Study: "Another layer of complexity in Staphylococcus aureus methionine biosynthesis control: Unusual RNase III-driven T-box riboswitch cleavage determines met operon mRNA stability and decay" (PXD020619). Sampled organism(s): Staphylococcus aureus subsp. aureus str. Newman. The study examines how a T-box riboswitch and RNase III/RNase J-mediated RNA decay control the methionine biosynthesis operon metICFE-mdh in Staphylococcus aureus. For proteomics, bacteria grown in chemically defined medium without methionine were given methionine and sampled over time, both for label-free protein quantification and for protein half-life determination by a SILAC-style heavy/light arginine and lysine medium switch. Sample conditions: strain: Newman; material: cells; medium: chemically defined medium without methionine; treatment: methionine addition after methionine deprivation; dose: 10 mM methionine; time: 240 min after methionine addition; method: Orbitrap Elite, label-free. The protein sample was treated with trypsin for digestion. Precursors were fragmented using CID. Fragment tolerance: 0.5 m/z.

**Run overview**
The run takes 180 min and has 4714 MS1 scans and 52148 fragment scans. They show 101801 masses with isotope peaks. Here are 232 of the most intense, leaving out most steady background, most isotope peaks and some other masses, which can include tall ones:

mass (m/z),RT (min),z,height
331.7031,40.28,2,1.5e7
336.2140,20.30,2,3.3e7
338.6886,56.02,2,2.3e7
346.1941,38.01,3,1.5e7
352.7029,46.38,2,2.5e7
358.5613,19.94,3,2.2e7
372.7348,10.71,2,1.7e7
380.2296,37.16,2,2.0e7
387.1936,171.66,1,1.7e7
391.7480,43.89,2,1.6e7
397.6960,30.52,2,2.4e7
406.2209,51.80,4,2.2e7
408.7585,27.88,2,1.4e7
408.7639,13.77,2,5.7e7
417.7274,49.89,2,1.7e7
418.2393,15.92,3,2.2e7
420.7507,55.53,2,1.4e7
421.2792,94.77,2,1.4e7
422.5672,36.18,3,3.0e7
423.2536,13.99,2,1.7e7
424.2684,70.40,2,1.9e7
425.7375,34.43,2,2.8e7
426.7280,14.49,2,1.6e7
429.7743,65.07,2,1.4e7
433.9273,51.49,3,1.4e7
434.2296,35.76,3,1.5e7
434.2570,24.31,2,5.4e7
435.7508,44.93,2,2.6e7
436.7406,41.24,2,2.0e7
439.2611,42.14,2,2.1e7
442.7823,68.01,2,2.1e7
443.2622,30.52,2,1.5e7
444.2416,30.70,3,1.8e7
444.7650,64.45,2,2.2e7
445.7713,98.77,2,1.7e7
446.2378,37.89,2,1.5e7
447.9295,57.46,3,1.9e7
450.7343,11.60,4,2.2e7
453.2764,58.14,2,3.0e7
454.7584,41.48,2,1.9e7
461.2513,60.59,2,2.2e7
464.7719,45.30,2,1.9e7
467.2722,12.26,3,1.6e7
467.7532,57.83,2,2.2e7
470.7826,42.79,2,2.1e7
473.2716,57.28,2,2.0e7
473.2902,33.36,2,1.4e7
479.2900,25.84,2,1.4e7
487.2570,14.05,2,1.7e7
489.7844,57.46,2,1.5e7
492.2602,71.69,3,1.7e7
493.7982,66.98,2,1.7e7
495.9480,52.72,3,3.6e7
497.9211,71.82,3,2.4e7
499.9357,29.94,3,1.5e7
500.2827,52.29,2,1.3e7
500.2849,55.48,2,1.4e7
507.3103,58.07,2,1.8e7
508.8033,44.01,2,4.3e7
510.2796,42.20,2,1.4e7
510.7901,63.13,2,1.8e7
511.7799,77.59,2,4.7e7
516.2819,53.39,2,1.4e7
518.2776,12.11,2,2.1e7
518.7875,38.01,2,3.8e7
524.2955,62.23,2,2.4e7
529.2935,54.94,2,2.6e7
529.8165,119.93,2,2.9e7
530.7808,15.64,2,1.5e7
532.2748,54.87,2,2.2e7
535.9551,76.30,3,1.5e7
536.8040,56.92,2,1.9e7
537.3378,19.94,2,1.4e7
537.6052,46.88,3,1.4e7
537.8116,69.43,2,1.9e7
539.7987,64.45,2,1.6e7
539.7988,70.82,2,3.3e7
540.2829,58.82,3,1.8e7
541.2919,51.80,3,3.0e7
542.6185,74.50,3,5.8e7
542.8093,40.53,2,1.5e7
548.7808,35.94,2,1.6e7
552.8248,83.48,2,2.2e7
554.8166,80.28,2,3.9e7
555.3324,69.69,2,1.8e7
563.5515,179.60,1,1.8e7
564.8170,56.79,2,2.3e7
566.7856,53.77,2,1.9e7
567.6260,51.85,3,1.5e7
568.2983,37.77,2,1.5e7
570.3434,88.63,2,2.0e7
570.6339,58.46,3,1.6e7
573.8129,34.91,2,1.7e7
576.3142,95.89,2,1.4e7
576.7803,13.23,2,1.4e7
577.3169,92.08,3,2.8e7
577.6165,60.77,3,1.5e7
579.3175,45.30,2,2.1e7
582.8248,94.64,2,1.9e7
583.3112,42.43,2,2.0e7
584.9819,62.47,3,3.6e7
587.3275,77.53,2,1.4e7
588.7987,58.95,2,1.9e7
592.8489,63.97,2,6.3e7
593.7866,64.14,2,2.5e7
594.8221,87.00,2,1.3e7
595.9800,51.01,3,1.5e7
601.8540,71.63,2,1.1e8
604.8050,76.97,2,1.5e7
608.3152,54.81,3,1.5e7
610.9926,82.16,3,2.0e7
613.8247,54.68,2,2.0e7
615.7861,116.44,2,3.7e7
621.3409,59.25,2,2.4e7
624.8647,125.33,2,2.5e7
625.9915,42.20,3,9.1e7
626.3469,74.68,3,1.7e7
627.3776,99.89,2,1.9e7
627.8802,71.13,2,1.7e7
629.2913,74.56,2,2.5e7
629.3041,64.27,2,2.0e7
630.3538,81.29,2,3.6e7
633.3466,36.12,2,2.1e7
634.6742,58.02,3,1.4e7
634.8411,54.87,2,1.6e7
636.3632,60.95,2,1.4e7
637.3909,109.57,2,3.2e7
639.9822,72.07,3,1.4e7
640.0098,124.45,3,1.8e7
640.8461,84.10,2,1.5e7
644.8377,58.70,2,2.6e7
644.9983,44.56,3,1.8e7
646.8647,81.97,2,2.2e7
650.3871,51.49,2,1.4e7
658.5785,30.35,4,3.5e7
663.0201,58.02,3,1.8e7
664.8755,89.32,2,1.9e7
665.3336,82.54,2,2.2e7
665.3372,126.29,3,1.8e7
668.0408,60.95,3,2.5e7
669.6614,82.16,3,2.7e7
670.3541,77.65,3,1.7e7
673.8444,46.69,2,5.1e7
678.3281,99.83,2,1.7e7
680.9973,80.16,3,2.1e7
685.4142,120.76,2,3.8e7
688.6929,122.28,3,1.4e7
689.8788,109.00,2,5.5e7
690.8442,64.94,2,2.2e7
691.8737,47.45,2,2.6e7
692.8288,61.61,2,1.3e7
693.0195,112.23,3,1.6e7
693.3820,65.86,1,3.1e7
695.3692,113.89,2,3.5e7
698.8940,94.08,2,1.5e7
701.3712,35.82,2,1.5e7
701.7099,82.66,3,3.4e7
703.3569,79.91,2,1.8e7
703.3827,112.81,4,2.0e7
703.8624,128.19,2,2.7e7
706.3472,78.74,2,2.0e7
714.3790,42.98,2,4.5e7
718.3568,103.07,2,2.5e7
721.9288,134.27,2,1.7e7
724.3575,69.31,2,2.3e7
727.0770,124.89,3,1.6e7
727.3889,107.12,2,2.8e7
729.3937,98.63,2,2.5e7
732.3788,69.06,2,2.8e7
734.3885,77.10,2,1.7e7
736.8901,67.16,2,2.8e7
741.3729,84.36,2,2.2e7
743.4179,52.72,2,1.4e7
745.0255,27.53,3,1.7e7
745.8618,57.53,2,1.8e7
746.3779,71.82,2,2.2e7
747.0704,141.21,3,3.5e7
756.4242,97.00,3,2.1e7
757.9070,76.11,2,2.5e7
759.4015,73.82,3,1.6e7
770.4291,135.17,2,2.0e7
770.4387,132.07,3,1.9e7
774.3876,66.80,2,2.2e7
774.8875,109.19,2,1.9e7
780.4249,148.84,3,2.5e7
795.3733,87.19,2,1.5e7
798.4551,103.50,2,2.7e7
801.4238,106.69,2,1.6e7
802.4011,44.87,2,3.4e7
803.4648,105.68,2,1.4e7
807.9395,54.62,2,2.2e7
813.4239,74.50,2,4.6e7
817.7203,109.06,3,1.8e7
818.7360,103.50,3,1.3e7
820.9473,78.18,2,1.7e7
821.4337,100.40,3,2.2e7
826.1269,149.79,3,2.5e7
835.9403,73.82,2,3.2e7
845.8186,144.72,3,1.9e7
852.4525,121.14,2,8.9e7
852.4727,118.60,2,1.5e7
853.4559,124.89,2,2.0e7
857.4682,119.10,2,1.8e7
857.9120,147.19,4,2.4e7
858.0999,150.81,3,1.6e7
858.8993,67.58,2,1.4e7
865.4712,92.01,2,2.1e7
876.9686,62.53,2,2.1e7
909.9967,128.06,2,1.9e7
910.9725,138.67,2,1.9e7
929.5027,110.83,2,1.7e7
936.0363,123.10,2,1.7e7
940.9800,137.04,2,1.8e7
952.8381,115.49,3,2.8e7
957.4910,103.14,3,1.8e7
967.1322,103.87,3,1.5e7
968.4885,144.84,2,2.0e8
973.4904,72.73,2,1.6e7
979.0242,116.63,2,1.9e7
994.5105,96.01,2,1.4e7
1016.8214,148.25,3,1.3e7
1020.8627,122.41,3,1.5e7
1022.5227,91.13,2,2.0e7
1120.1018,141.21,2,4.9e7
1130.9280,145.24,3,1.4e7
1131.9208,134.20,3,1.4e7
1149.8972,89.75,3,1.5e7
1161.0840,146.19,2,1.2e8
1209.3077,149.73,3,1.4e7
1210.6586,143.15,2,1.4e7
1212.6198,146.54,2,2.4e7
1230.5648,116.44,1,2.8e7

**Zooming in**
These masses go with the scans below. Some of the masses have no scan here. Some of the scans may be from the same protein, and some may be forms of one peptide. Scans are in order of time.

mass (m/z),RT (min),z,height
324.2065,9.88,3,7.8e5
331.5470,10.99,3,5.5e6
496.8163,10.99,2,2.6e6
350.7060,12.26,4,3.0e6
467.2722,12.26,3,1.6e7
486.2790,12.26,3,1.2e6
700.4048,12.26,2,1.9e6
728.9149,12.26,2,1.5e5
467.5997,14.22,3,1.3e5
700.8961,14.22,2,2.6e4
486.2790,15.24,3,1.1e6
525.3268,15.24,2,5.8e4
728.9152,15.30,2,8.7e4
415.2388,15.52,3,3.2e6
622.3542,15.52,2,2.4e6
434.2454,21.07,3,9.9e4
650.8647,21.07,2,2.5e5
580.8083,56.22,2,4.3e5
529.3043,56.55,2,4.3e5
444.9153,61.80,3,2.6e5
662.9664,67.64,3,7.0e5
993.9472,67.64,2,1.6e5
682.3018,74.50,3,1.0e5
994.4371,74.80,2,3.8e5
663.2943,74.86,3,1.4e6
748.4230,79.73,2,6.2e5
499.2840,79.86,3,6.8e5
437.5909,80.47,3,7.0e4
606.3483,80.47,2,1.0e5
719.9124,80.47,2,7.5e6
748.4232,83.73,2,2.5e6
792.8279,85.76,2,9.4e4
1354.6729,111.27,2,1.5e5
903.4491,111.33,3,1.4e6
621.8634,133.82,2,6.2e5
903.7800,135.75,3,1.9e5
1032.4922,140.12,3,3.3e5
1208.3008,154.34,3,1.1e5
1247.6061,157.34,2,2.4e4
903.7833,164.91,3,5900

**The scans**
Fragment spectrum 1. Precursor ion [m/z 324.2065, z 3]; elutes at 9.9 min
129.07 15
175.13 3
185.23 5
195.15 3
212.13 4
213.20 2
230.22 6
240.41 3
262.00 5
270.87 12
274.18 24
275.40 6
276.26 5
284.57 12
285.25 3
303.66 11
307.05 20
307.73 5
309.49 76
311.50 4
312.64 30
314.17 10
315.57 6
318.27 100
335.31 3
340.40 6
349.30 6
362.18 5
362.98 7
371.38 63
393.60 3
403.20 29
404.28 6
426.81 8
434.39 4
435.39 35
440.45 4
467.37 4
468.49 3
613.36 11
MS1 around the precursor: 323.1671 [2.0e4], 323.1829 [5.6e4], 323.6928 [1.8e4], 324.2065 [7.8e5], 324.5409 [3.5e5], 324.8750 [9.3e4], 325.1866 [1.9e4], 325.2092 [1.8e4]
Possible identities:
  TKKPLEVR: firm
Source protein: Large ribosomal subunit protein uL16 (rplP, A6QJ85)
Fragment assignments:
mz,ion
318.27,parent-H2O^3
371.38,y6^2
435.39,y7^2
403.20,y3
274.18,y2
307.05,y5^2
284.57,b5^2 or y7-H2O^3
613.36,y5
349.30,b6^2
404.28,y3 M+1
230.22,b2
212.13,b2-H2O
175.13,y1

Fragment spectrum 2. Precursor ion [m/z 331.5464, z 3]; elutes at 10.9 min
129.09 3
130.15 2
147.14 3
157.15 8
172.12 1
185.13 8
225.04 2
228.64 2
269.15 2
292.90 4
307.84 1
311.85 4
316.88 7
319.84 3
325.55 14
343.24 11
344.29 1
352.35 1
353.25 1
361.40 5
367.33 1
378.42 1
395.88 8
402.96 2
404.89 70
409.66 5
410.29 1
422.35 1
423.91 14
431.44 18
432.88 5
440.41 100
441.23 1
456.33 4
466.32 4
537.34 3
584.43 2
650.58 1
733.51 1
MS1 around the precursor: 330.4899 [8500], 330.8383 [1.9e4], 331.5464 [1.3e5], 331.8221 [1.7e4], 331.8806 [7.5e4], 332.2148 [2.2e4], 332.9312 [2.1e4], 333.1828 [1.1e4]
Possible identities:
  LASHKLPVK: firm
Source protein: Large ribosomal subunit protein uL16 (rplP, A6QJ85)
Fragment assignments:
mz,ion
440.41,y8^2
404.89,y7^2
431.44,y8-H2O^2
423.91,b8^2
343.24,y3
157.15,a2
185.13,b2
395.88,y7-H2O^2
316.88,b6-H2O^2
361.40,y6^2
292.90,y5^2
456.33,y4
129.09,y1-H2O
147.14,y1
537.34,b5
584.43,y5
269.15,b5^2

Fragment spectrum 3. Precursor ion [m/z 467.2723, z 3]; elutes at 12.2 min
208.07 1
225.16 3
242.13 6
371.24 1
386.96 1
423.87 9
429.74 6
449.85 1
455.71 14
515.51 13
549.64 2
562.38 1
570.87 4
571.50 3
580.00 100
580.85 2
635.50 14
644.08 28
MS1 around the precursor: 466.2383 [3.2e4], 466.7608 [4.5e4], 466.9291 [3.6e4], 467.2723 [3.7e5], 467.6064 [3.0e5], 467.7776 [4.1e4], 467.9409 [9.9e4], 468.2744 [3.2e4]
Possible identities:
  IQETRPLSATKR: firm
Source protein: Small ribosomal subunit protein uS17 (rpsQ, A6QJ83)
Fragment assignments:
mz,ion
580.00,y10^2
644.08,y11^2
455.71,y8-H2O^2
515.51,y9^2
423.87,y11-H2O^3
242.13,b2
429.74,y11^3
570.87,y10-H2O^2
225.16,b2-NH3
549.64,b10^2
562.38,y5
371.24,b3

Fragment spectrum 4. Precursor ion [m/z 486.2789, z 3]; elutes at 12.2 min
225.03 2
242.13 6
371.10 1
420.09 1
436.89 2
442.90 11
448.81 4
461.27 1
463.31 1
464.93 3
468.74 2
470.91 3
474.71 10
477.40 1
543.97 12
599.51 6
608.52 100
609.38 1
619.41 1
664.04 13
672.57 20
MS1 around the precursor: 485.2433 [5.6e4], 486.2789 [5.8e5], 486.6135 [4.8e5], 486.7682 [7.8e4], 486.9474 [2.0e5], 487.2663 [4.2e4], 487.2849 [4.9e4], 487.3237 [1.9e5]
Compared with scan 3, the neutral mass is about 57.02 Da heavier. The peaks in common include scan 3's b2. Shifted by that mass, divided by the ion's charge: scan 3's y9^2 to 543.97, y10^2 to 608.52, y11^2 to 672.57, y11^3 to 448.81.
Possible identities:
  IQETRPLSATK(+57.02)R: fair
Source protein: Small ribosomal subunit protein uS17 (rpsQ, A6QJ83), if the peptide is right
Fragment assignments:
mz,ion
608.52,y10^2
672.57,y11^2
543.97,y9^2
442.90,y11-H2O^3 or y11-NH3^3
242.13,b2
599.51,y10-H2O^2
448.81,y11^3
225.03,b2-NH3

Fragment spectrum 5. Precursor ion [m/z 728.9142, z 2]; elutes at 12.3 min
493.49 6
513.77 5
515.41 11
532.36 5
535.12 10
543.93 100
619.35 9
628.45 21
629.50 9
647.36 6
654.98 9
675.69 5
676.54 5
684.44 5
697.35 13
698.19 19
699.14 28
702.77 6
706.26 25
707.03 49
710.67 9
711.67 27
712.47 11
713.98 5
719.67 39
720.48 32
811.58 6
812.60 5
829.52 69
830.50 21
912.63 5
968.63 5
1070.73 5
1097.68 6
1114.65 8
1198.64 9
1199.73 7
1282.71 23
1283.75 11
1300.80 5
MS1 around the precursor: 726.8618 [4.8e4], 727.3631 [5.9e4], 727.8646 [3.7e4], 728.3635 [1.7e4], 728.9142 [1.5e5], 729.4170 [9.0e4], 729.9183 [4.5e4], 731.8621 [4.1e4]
Possible identities:
  IQETRPLSATK(+57.02)R: good
Source protein: Small ribosomal subunit protein uS17 (rpsQ, A6QJ83)
Fragment assignments:
mz,ion
543.93,y9^2
829.52,y7
719.67,parent-H2O^2
1282.71,b11
830.50,y7 M+1
628.45,b5
1283.75,b11 M+1
515.41,y4-NH3
619.35,y5
629.50,b5 M+1
1198.64,y10-NH3
1199.73,y10-NH3 M+1
1097.68,b10
811.58,y7-H2O
493.49,y8^2
532.36,y4

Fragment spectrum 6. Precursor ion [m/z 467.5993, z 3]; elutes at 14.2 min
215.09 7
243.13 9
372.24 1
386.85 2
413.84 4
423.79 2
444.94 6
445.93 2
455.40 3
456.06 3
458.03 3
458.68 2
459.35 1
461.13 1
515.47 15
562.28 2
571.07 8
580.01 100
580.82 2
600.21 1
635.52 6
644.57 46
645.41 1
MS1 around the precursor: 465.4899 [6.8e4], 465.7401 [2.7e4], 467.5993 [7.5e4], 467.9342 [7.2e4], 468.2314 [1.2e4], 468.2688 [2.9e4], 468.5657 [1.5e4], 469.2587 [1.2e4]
Against scan 3, the neutral mass is about 0.98 Da heavier. Recurring here: scan 3's y5, y9^2, y10^2 and y11^2.
Possible identities:
  IQ(+0.98)ETRPLSATKR: good
Source protein: Small ribosomal subunit protein uS17 (rpsQ, A6QJ83)
Fragment assignments:
mz,ion
580.01,y10^2
644.57,y11^2
515.47,y9^2
243.13,b2
571.07,y10-H2O^2
215.09,a2
635.52,y11-H2O^2
562.28,y5

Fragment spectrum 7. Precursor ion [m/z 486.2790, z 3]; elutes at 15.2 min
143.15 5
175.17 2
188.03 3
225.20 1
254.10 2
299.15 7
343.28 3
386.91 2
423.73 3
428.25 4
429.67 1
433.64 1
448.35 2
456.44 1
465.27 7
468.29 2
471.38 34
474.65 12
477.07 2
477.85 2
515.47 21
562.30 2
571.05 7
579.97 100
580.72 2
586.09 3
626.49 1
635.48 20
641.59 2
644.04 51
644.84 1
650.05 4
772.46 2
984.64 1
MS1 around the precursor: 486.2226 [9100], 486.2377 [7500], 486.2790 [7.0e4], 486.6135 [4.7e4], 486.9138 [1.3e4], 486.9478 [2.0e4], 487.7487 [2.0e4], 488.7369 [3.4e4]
Relative to scan 3, this peptide measures about 57.02 Da heavier. The peaks in common include that scan's y9^2, y10^2 and y11^2. Moved by the same mass: that scan's b2 to 299.15, b3 to 428.25.
Possible identities:
  (+57.02)-IQETRPLSATKR: good
Source protein: Small ribosomal subunit protein uS17 (rpsQ, A6QJ83)
Fragment assignments:
mz,ion
579.97,y10^2
644.04,y11^2
515.47,y9^2
299.15,b2
465.27,y8^2
571.05,y10-H2O^2
143.15,a1
428.25,b3
343.28,b5^2
772.46,y7

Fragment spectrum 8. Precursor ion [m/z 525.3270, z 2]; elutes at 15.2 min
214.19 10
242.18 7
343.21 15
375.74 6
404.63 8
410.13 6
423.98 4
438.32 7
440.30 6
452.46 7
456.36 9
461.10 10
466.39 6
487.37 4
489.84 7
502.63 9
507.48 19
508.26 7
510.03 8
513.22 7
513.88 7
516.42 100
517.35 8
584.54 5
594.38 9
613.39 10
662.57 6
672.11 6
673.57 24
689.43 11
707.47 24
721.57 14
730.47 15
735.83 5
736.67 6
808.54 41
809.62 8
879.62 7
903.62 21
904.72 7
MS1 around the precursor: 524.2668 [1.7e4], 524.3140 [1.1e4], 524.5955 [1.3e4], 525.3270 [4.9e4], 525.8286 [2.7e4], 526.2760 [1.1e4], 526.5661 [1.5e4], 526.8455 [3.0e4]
Compared with scan 2, the neutral mass is about 57.02 Da heavier. Recurring here: that scan's y3, y4, y5 and y8^2. Moved by the same mass: that scan's b2 to 242.18, b5 to 594.38.
Possible identities:
  (+57.02)-LASHKLPVK: fair
Source protein: Large ribosomal subunit protein uL16 (rplP, A6QJ85), if the peptide is right
Fragment assignments:
mz,ion
516.42,parent-H2O^2
808.54,y7
707.47,b6
903.62,b8
343.21,y3
721.57,y6
689.43,b6-H2O
214.19,a2
456.36,y4
594.38,b5
809.62,y7 M+1
879.62,y8
242.18,b2
904.72,b8 M+1
466.39,b4
440.30,y8^2
584.54,y5

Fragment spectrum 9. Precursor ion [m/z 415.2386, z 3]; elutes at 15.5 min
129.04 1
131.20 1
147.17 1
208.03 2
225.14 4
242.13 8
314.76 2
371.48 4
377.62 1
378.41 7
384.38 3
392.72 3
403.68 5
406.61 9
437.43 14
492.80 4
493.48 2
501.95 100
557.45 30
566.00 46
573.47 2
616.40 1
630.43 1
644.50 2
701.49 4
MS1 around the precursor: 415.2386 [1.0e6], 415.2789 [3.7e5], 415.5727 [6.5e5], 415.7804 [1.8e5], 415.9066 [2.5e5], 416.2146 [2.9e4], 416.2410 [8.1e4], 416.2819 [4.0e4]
Relative to scan 3, the neutral mass is about 156.10 Da lighter. Shared peaks include that scan's b2 and b3. Moved by the same mass, divided by the ion's charge: scan 3's y5 to 406.61 (y4 here), y9^2 to 437.43 (y8^2 here), y10^2 to 501.95 (y9^2 here), y11^2 to 566.00 (y10^2 here).
Possible identities:
  IQETRPLSATK: firm
Source protein: Small ribosomal subunit protein uS17 (rpsQ, A6QJ83)
Fragment assignments:
mz,ion
501.95,y9^2
566.00,y10^2
437.43,y8^2
406.61,y4
242.13,b2
371.48,b3
492.80,y9-H2O^2
225.14,b2-NH3
616.40,y6

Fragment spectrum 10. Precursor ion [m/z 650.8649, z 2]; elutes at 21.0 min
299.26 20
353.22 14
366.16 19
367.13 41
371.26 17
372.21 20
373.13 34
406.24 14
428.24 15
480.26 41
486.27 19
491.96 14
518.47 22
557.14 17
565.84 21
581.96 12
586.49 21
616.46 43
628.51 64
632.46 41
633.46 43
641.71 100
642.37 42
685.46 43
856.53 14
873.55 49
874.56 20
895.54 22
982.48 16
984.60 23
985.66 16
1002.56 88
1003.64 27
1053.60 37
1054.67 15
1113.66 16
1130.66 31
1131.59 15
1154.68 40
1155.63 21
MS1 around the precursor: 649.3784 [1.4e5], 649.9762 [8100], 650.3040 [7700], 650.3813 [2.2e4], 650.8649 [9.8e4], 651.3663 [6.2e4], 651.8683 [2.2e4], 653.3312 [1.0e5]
Compared with scan 9, the neutral mass is about 57.02 Da heavier. The peaks in common include scan 9's y4, y6 and y10^2. Moved by the same mass: scan 9's b2 to 299.26, b3 to 428.24.
Possible identities:
  (+57.02)-IQETRPLSATK: good
Source protein: Small ribosomal subunit protein uS17 (rpsQ, A6QJ83)
Fragment assignments:
mz,ion
641.71,parent-H2O^2
1002.56,y9
873.55,y8
685.46,b5
616.46,y6
1154.68,b10
1053.60,b9
1130.66,y10
1003.64,y9 M+1
984.60,y9-H2O
895.54,b7
1155.63,b10 M+1
565.84,y10^2
874.56,y8 M+1
299.26,b2
982.48,b8
1113.66,y10-NH3
985.66,y9-H2O M+1
428.24,b3
1054.67,b9 M+1
1131.59,y10 M+1
491.96,b8^2
406.24,y4
856.53,y8-NH3

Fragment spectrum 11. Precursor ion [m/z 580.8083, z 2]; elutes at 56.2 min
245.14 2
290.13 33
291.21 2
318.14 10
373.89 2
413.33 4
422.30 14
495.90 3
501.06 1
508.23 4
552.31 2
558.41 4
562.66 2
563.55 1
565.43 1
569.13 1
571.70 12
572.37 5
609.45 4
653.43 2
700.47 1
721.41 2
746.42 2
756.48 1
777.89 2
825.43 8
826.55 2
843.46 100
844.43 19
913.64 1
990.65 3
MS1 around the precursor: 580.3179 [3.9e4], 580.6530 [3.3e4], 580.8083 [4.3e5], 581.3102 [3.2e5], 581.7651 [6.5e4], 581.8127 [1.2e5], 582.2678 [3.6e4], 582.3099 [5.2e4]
Possible identities:
  (+57.02)-IFPHTPYTK: good
Source protein: Large ribosomal subunit protein uL16 (rplP, A6QJ85)
Fragment assignments:
mz,ion
843.46,y7
290.13,a2
844.43,y7 M+1
422.30,y7^2
571.70,parent-H2O^2
318.14,b2
825.43,y7-H2O
508.23,y4
413.33,y7-H2O^2
609.45,y5
495.90,y8^2
990.65,y8
826.55,y7-H2O M+1

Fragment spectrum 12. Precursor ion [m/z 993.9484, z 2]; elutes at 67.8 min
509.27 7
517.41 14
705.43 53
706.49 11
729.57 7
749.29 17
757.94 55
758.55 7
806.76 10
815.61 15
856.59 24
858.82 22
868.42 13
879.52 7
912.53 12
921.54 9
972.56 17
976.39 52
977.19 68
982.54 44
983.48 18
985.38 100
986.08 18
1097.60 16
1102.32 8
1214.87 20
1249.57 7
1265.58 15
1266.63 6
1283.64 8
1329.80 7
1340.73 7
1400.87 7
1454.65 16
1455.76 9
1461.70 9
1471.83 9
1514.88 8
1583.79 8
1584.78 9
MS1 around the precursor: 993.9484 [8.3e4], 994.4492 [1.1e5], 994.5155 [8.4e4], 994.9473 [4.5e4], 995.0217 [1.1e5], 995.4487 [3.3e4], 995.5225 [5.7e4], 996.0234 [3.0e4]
Possible identities:
  QFKENGWDNYPVC(+57.02)MAK: firm
Source protein: Formate--tetrahydrofolate ligase (fhs, A6QHR5)
Fragment assignments:
mz,ion
985.38,parent-H2O^2
705.43,y6
982.54,y8
856.59,y14^2
983.48,y8 M+1
1454.65,y12
1097.60,y9
1265.58,b10-NH3 or y10-H2O
868.42,y7
706.49,y6 M+1
1584.78,y13 M+1
1461.70,b12-NH3
1455.76,y12 M+1
1583.79,y13
1283.64,y10
509.27,y4
1340.73,y11

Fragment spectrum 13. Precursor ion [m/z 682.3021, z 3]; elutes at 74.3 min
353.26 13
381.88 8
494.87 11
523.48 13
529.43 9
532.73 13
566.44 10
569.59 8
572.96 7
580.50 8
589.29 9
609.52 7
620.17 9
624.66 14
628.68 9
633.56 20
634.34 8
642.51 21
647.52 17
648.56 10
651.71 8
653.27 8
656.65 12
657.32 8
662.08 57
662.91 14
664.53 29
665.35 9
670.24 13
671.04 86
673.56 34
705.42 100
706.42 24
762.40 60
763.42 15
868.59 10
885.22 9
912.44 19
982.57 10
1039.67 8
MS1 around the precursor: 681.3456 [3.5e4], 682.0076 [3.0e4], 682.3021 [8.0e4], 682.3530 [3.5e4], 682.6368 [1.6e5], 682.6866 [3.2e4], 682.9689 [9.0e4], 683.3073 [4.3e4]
Possible identities:
  QFK(+58.01)ENGWDNYPVC(+57.02)MAK: speculative
Source protein: Formate--tetrahydrofolate ligase (fhs, A6QHR5), if the peptide is right
Fragment assignments:
mz,ion
705.42,y6 or b5
671.04,y11^2 or b10^2
762.40,b6
662.08,b10-H2O^2 or y11-H2O^2
642.51,y10^2
763.42,b6 M+1
523.48,b8-H2O^2
353.26,b5^2 or y6^2
868.59,y7
982.57,y8
589.29,b9^2
381.88,b6^2
580.50,b9-H2O^2

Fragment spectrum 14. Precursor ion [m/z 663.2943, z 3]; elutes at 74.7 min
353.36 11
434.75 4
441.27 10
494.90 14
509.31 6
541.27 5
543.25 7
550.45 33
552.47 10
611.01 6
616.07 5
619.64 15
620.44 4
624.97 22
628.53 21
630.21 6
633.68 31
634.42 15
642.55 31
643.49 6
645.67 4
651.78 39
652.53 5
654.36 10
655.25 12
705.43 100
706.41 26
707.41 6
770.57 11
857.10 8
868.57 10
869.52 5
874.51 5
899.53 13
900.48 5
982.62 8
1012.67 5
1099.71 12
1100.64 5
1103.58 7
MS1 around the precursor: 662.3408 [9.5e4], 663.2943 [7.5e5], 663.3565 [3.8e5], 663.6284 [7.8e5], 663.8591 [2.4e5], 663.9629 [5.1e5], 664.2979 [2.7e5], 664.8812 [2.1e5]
Against scan 12, this peptide measures about 0.98 Da heavier. The peaks in common include scan 12's y4, y7 and y8.
Possible identities:
  QFKEN(+0.98)GWDNYPVC(+57.02)MAK: fair
Source protein: Formate--tetrahydrofolate ligase (fhs, A6QHR5), if the peptide is right
Fragment assignments:
mz,ion
705.43,y6 or b6
642.55,y10^2 or b10^2
494.90,b8-H2O^2
353.36,b6^2 or y6^2
868.57,y7
982.62,y8
857.10,y14^2
1103.58,b9-NH3
509.31,y4
874.51,b7-NH3
869.52,y7 M+1
434.75,y7^2

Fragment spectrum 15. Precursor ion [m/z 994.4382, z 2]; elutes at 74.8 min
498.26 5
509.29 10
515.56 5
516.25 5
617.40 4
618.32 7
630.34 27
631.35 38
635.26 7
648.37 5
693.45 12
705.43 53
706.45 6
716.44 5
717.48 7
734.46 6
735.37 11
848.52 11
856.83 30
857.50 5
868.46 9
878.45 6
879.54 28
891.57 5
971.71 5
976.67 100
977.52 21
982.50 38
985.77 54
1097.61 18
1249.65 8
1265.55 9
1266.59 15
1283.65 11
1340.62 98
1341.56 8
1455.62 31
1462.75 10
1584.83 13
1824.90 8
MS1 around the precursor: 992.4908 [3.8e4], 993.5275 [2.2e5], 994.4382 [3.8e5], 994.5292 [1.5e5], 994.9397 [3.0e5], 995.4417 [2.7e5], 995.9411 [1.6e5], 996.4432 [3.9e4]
Relative to scan 12, this peptide measures about 0.98 Da heavier. Recurring here: scan 12's y4, y7, y8, y9, y11 and y14^2.
Possible identities:
  QFKEN(+0.98)GWDNYPVC(+57.02)MAK: good
Source protein: Formate--tetrahydrofolate ligase (fhs, A6QHR5)
Fragment assignments:
mz,ion
1340.62,y11
985.77,parent-H2O^2
705.43,y6 or b6
982.50,y8
631.35,b5-NH3
1455.62,y12
856.83,y14^2
630.34,b5-H2O
1097.61,y9
1266.59,b10-NH3 or y10-NH3
1584.83,y13
1283.65,y10 or b10
509.29,y4
1462.75,b12-NH3
868.46,y7
1265.55,b10-H2O or y10-H2O
1341.56,y11 M+1
1824.90,b15-NH3
648.37,b5
516.25,b4-NH3
891.57,b7

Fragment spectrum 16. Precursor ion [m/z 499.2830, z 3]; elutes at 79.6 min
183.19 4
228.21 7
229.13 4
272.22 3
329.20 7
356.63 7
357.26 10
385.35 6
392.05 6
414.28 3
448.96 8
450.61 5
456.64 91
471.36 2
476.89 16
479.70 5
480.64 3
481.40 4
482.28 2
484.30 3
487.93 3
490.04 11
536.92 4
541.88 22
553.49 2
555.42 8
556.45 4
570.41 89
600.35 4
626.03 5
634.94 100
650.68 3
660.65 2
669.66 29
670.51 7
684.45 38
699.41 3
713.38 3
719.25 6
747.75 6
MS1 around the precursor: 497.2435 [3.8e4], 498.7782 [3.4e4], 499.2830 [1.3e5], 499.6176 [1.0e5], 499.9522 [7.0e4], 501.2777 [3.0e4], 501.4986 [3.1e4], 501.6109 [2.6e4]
Possible identities: unidentified

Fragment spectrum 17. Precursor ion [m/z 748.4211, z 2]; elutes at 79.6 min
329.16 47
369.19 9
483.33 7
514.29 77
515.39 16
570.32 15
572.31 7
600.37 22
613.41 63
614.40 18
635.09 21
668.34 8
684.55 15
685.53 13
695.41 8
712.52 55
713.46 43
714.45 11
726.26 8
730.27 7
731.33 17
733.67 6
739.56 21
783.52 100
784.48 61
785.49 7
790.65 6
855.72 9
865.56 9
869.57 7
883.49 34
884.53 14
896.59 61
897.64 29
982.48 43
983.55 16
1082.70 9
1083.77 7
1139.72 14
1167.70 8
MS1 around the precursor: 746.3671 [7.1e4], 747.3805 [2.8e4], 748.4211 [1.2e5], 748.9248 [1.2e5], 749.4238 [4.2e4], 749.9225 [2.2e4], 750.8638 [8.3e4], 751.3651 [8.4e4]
Possible identities:
  GAVEGWIAVVK(+57.02)PGR: good
Source protein: Large ribosomal subunit protein uL16 (rplP, A6QJ85)
Fragment assignments:
mz,ion
783.52,y7
514.29,y4
613.41,y5
896.59,y8
712.52,y6
329.16,y3
982.48,b10
883.49,b9
897.64,y8 M+1
600.37,b6
635.09,y11^2
739.56,parent-H2O^2
614.40,y5 M+1
515.39,y4 M+1
983.55,b10 M+1
684.55,y12^2
570.32,y10^2
884.53,b9 M+1
1139.72,y10
865.56,b9-H2O
1082.70,y9
695.41,b7-H2O or y6-NH3
1167.70,b11
572.31,a6
1083.77,y9 M+1

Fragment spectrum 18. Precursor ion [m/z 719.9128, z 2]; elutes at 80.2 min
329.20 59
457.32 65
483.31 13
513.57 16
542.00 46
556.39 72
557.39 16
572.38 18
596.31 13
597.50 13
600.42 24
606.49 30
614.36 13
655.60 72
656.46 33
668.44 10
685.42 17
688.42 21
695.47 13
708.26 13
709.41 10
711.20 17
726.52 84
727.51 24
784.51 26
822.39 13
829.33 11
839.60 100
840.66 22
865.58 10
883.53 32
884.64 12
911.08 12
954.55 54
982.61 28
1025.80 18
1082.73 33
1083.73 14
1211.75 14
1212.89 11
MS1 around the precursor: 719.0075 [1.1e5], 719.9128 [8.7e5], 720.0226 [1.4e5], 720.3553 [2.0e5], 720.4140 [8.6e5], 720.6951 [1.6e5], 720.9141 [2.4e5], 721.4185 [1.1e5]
Compared with scan 17, this peptide measures about 57.02 Da lighter. Recurring here: that scan's b6, b9, b10 and y3. Moved by the same mass: that scan's y4 to 457.32, y5 to 556.39, y6 to 655.60, y7 to 726.52, y8 to 839.60.
Possible identities:
  GAVEGWIAVVKPGR: firm
Source protein: Large ribosomal subunit protein uL16 (rplP, A6QJ85)
Fragment assignments:
mz,ion
839.60,y8
726.52,y7
655.60,y6
556.39,y5
457.32,y4
329.20,y3
542.00,y10^2
656.46,y6 M+1
1082.73,y10
883.53,b9
606.49,y11^2
982.61,b10
784.51,b8
727.51,y7 M+1
600.42,b6
840.66,y8 M+1
572.38,a6
1025.80,y9
685.42,a7
711.20,parent-H2O^2
557.39,y5 M+1
513.57,y9^2
1083.73,y10 M+1
1211.75,y11
597.50,y11-H2O^2
695.47,b7-H2O
884.64,b9 M+1
1212.89,y11 M+1
865.58,b9-H2O

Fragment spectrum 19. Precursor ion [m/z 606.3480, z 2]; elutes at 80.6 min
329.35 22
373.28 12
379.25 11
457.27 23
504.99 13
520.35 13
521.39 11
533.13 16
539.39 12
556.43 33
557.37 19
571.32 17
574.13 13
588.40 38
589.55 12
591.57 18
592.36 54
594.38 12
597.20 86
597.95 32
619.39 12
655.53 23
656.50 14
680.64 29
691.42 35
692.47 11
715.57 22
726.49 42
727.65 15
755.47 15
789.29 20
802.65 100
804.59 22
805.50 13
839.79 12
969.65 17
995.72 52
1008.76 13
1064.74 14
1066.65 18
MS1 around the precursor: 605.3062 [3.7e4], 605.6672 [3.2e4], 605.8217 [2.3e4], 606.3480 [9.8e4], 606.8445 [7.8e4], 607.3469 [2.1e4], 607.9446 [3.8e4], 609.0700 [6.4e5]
Relative to scan 18, the neutral mass is about 227.13 Da lighter. The two peak together, so the shorter may have broken off the longer in the ion source. Shared peaks include that scan's y3, y4, y5, y6 and y7. Shifted by that mass: that scan's b6 to 373.28 (b3 here), b10 to 755.47 (b7 here).
Possible identities:
  EGWIAVVKPGR: firm
Source protein: Large ribosomal subunit protein uL16 (rplP, A6QJ85)
Fragment assignments:
mz,ion
597.20,parent-H2O^2
726.49,y7
556.43,y5
655.53,y6
457.27,y4
329.35,y3
727.65,y7 M+1
755.47,b7
1064.74,y10-H2O
373.28,b3
539.39,y5-NH3 or b5-H2O

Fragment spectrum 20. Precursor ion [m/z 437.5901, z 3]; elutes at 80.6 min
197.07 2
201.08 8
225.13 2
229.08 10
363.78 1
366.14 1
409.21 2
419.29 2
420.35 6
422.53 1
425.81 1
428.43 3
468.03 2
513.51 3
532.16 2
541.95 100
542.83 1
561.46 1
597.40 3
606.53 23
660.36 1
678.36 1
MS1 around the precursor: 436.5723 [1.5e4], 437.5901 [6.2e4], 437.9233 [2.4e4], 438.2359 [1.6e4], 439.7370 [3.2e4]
Relative to scan 18, the neutral mass is about 128.06 Da lighter. The two peak together, so the shorter may have broken off the longer in the ion source. The peaks in common include scan 18's y9^2, y10^2 and y11^2.
Possible identities:
  VEGWIAVVKPGR: good
Source protein: Large ribosomal subunit protein uL16 (rplP, A6QJ85)
Fragment assignments:
mz,ion
541.95,y10^2
606.53,y11^2
229.08,b2
201.08,a2
420.35,y8^2
597.40,y11-H2O^2
513.51,y9^2

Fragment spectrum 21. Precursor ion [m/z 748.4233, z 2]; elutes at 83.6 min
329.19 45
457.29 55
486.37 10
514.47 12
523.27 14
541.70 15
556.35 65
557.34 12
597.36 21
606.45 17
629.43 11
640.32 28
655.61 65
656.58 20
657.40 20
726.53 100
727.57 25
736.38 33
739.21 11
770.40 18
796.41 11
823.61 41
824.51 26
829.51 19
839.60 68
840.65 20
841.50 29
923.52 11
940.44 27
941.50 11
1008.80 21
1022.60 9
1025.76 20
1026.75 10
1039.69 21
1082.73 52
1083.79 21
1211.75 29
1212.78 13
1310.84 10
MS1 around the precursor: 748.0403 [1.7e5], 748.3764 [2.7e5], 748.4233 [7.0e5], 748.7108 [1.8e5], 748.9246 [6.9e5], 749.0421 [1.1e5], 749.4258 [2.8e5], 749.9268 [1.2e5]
Against scan 18, the neutral mass is about 57.02 Da heavier. The peaks in common include that scan's y5, y6, y7, y8, y9, y10, y11 and y11^2. Moved by the same mass: scan 18's b6 to 657.40, b8 to 841.50, b9 to 940.44, b10 to 1039.69.
Possible identities:
  (+57.02)-GAVEGWIAVVKPGR: tentative
Source protein: Large ribosomal subunit protein uL16 (rplP, A6QJ85), if the peptide is right
Fragment assignments:
mz,ion
726.53,y7
839.60,y8
556.35,y5
655.61,y6
457.29,y4
1082.73,y10
329.19,y3
1211.75,y11
841.50,b8
640.32,b6-NH3
940.44,b9
727.57,y7 M+1
1039.69,b10
1083.79,y10 M+1
597.36,y11-H2O^2
840.65,y8 M+1
1025.76,y9
657.40,b6
656.58,y6 M+1
770.40,b7
606.45,y11^2
1212.78,y11 M+1
557.34,y5 M+1
941.50,b9 M+1
629.43,a6
1026.75,y9 M+1
1310.84,y12

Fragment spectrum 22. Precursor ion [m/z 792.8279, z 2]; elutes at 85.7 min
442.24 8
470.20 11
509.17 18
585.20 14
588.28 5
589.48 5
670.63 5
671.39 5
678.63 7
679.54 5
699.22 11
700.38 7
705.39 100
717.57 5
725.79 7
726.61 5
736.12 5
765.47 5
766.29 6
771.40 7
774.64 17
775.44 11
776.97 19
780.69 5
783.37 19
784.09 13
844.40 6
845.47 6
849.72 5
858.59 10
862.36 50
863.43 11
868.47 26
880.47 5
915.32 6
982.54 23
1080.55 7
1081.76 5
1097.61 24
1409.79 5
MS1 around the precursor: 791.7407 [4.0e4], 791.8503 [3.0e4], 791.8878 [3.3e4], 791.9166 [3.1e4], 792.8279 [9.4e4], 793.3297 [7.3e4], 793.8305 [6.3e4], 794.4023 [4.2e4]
Against scan 15, this peptide measures about 403.22 Da lighter. The peaks in common include scan 15's y4, y7, y8 and y9.
Possible identities:
  EN(+0.98)GWDNYPVC(+57.02)MAK: good
Source protein: Formate--tetrahydrofolate ligase (fhs, A6QHR5)
Fragment assignments:
mz,ion
705.39,y6
862.36,b7-H2O
868.47,y7
1097.61,y9
982.54,y8
509.17,y4
585.20,b5-H2O
784.09,parent-H2O^2
699.22,b6-H2O
470.20,b4-H2O
863.43,b7-H2O M+1
1080.55,y9-NH3
880.47,b7

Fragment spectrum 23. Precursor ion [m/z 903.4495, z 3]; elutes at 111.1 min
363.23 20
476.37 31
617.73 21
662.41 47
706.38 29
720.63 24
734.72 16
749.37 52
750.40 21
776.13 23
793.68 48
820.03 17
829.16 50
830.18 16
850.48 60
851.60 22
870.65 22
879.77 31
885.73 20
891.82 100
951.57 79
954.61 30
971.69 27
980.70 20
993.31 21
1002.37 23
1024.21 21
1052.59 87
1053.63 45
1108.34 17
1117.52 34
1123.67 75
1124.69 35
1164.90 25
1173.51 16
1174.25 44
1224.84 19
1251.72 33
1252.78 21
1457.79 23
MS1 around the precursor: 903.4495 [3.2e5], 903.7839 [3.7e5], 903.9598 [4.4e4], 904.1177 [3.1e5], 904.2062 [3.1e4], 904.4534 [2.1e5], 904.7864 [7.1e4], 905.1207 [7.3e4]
Possible identities:
  SKGGNYVTFGEFGLQATTTSWITSR: good
Source protein: Large ribosomal subunit protein uL16 (rplP, A6QJ85)
Fragment assignments:
mz,ion
1052.59,y9
951.57,y8
1123.67,y10
850.48,y7
749.37,y6
829.16,b16^2
793.68,b15^2
662.41,y5
1053.63,y9 M+1
1124.69,y10 M+1
1117.52,b21^2
1251.72,y11
476.37,y4
879.77,b17^2
954.61,b9
706.38,b7
971.69,b19-H2O^2
1164.90,b22-H2O^2
720.63,b14-H2O^2
776.13,y14-H2O^2
1002.37,y18^2
1457.79,b14
870.65,b17-H2O^2
851.60,y7 M+1
750.40,y6 M+1
1252.78,y11 M+1
993.31,y18-H2O^2
1024.21,b20^2
980.70,b19^2
363.23,y3
820.03,b16-H2O^2
1108.34,b21-H2O^2
1173.51,b22^2

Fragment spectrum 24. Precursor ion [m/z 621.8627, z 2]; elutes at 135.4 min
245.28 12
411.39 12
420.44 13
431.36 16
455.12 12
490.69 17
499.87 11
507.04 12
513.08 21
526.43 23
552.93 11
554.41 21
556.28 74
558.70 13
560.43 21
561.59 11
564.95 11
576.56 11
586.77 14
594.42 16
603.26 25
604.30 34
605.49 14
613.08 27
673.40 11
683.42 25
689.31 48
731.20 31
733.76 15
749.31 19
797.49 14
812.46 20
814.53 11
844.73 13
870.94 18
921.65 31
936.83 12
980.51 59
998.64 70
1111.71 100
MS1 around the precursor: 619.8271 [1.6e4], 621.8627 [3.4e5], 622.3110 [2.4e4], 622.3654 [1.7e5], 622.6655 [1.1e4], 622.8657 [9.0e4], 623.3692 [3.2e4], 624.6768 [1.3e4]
Possible identities:
  LVEIVEESVII: tentative
  IVEIVEESVII: tentative
Source protein: Small ribosomal subunit protein uS17 (rpsQ, A6QJ83)
Fragment assignments for the leading candidate:
mz,ion
1111.71,b10
998.64,b9
980.51,b9-H2O
689.31,y6
613.08,parent-H2O^2
683.42,b6
526.43,a5
554.41,b5
560.43,y5
812.46,b7
431.36,y4
245.28,y2

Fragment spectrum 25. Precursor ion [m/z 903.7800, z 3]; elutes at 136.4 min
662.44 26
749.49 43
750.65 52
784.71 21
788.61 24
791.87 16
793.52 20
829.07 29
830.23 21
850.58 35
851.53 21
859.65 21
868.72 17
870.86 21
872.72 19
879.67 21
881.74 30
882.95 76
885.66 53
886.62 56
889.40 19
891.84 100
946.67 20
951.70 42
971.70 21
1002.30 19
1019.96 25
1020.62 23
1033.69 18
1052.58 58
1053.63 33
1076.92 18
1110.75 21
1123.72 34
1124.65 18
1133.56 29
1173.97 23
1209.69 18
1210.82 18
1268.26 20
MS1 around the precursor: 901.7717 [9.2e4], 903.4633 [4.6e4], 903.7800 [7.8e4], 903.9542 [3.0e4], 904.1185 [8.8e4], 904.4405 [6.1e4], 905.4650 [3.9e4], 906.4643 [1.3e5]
Possible identities:
  SKGGNYVTFGEFGLQATTTSWITSR isolated at M+1: tentative
  SKGGN(+0.98)YVTFGEFGLQATTTSWITSR: speculative
  SKGGNYVTFGEFGLQ(+0.98)ATTTSWITSR: speculative
Source protein: Large ribosomal subunit protein uL16 (rplP, A6QJ85), if the peptide is right
Fragment assignments for the leading candidate:
mz,ion
1052.58,y9
749.49,y6
951.70,y17^2 or y8
850.58,y7
1123.72,y10
1053.63,y9 M+1
829.07,b16^2
662.44,y5
1173.97,b22^2
971.70,b19-H2O^2
851.53,y7 M+1
879.67,b17^2
793.52,b15^2
1002.30,y18^2
1124.65,y10 M+1

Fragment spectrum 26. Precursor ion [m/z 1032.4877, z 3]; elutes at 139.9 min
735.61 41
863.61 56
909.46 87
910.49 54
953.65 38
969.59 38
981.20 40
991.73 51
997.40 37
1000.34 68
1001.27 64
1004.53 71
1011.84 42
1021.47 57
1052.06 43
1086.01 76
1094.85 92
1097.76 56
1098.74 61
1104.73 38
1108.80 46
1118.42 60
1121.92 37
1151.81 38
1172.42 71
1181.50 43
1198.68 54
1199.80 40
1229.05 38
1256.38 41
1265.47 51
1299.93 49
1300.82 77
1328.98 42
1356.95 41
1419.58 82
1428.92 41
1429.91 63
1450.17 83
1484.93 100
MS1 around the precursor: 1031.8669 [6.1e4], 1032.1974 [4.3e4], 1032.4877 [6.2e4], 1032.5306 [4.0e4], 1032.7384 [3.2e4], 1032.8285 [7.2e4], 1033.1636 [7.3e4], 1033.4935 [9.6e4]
Possible identities: not identified

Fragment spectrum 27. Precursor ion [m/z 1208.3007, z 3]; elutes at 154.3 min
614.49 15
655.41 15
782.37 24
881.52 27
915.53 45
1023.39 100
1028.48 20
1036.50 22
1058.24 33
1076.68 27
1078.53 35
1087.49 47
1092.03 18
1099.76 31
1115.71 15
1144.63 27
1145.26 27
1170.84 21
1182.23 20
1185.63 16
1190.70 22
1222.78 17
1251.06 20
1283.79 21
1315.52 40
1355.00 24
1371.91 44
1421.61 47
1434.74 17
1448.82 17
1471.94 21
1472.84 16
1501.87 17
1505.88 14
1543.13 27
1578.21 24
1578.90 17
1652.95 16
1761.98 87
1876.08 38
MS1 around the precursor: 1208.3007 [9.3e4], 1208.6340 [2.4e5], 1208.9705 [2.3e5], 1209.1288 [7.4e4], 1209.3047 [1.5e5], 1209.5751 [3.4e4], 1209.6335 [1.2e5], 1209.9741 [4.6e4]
Possible identities:
  (+26.02)-GGVDLANEVLEVIDQPNSFKPLYELELPLEQK: speculative
Source protein: Formate--tetrahydrofolate ligase (fhs, A6QHR5), if the peptide is right
Fragment assignments:
mz,ion
1023.39,y17^2
1087.49,y18^2
1421.61,y24^2
1371.91,y23^2
1315.52,y22^2
1076.68,b20^2
1543.13,y26^2
881.52,b9
1144.63,y19^2
782.37,b8
1578.21,y27^2
1471.94,y12
1251.06,y21^2
1222.78,b12
1448.82,b26^2
1578.90,b15
1472.84,y12 M+1
614.49,y5

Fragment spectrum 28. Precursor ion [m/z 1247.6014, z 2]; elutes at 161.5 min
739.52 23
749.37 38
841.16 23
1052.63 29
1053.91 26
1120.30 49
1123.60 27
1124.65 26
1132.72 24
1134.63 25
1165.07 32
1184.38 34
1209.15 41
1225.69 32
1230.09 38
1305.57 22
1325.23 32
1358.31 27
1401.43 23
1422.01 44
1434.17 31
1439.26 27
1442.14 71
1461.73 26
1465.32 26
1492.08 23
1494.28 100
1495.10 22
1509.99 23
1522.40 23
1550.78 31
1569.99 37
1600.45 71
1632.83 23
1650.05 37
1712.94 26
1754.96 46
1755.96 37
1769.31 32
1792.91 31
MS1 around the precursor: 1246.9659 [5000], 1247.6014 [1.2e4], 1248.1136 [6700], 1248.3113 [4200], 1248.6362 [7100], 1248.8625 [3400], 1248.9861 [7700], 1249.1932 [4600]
Possible identities:
  GGNYVTFGEFGLQATTTSWITSR isolated at M+1: speculative
  GGN(+0.98)YVTFGEFGLQATTTSWITSR: speculative
Source protein: Large ribosomal subunit protein uL16 (rplP, A6QJ85), if the peptide is right
Fragment assignments for the leading candidate:
mz,ion
1754.96,y16
1422.01,y13
749.37,y6
1755.96,y16 M+1
1052.63,y9
1123.60,y10
739.52,b7

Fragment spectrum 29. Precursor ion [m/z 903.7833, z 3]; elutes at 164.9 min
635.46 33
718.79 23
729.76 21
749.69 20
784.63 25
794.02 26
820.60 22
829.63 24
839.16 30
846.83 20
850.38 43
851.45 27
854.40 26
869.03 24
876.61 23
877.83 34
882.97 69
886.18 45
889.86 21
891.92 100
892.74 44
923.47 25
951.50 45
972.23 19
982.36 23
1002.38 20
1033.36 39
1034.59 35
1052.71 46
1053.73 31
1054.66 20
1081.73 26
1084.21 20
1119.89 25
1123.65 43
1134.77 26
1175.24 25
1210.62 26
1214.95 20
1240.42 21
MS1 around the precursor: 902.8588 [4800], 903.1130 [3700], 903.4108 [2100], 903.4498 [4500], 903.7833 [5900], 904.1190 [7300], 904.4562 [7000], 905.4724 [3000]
Possible identities:
  SKGGNYVTFGEFGLQATTTSWITSR isolated at M+1: tentative
  SKGGN(+0.98)YVTFGEFGLQATTTSWITSR: speculative
Source protein: Large ribosomal subunit protein uL16 (rplP, A6QJ85), if the peptide is right
Fragment assignments for the leading candidate:
mz,ion
1052.71,y9
951.50,y8
1123.65,y10
850.38,y7
877.83,y16^2
635.46,b12-H2O^2
1053.73,y9 M+1
851.45,y7 M+1
729.76,b14^2
1002.38,y18^2

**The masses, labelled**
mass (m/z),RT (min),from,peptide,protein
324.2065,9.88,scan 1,TKKPLEVR,rplP
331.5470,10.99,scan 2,LASHKLPVK,rplP
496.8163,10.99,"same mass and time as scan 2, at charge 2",LASHKLPVK,rplP
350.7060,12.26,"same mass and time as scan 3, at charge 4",IQETRPLSATKR,rpsQ
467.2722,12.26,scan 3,IQETRPLSATKR,rpsQ
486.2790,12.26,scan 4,IQETRPLSATK(+57.02)R (uncertain),"rpsQ, if the peptide is right"
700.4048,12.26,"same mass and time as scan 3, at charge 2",IQETRPLSATKR,rpsQ
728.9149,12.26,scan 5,IQETRPLSATK(+57.02)R,rpsQ
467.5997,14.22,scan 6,IQ(+0.98)ETRPLSATKR,rpsQ
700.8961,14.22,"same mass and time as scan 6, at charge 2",IQ(+0.98)ETRPLSATKR,rpsQ
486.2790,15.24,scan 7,(+57.02)-IQETRPLSATKR,rpsQ
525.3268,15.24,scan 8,(+57.02)-LASHKLPVK (uncertain),"rplP, if the peptide is right"
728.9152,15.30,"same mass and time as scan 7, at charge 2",(+57.02)-IQETRPLSATKR,rpsQ
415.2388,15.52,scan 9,IQETRPLSATK,rpsQ
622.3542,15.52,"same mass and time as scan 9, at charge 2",IQETRPLSATK,rpsQ
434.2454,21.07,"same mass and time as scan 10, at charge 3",(+57.02)-IQETRPLSATK,rpsQ
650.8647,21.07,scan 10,(+57.02)-IQETRPLSATK,rpsQ
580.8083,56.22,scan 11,(+57.02)-IFPHTPYTK,rplP
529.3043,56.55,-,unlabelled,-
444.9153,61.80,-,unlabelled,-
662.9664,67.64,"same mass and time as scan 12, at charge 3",QFKENGWDNYPVC(+57.02)MAK,fhs
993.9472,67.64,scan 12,QFKENGWDNYPVC(+57.02)MAK,fhs
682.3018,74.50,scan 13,QFK(+58.01)ENGWDNYPVC(+57.02)MAK (only a guess),"fhs, if the peptide is right"
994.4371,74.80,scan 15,QFKEN(+0.98)GWDNYPVC(+57.02)MAK,fhs
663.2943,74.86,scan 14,QFKEN(+0.98)GWDNYPVC(+57.02)MAK (uncertain),"fhs, if the peptide is right"
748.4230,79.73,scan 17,GAVEGWIAVVK(+57.02)PGR,rplP
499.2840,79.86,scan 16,unlabelled,-
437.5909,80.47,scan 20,VEGWIAVVKPGR,rplP
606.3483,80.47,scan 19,EGWIAVVKPGR,rplP
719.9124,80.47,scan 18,GAVEGWIAVVKPGR,rplP
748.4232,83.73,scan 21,(+57.02)-GAVEGWIAVVKPGR (uncertain),"rplP, if the peptide is right"
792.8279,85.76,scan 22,EN(+0.98)GWDNYPVC(+57.02)MAK,fhs
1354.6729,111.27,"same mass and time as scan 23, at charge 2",SKGGNYVTFGEFGLQATTTSWITSR,rplP
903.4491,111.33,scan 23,SKGGNYVTFGEFGLQATTTSWITSR,rplP
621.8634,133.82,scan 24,LVEIVEESVII (I or L uncertain),rpsQ
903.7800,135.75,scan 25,SKGGNYVTFGEFGLQATTTSWITSR isolated at M+1 (only a guess),"rplP, if the peptide is right"
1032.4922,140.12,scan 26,unlabelled,-
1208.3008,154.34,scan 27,(+26.02)-GGVDLANEVLEVIDQPNSFKPLYELELPLEQK (only a guess),"fhs, if the peptide is right"
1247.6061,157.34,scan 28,GGNYVTFGEFGLQATTTSWITSR isolated at M+1 (only a guess),"rplP, if the peptide is right"
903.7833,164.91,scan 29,SKGGNYVTFGEFGLQATTTSWITSR isolated at M+1 (uncertain),"rplP, if the peptide is right"

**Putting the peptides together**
- Scans 1, 2, 11, 17, 18, 19, 20 and 23: 7 peptides of Large ribosomal subunit protein uL16 (rplP, A6QJ85). These scans cover residues 21-45, 68-82, 88-101 and 120-128 of its 144 residues. Scans 8, 21, 25, 28 and 29 may belong here too.
- Scans 3, 5, 6, 7, 9, 10 and 24: 3 peptides of Small ribosomal subunit protein uS17 (rpsQ, A6QJ83). These scans cover residues 63-74 and 77-87 of its 87 residues. Scan 4 may belong here too.
- Scans 12, 15 and 22: 2 peptides of Formate--tetrahydrofolate ligase (fhs, A6QHR5). These scans cover residues 472-487 of its 555 residues. Scans 13, 14 and 27 may belong here too.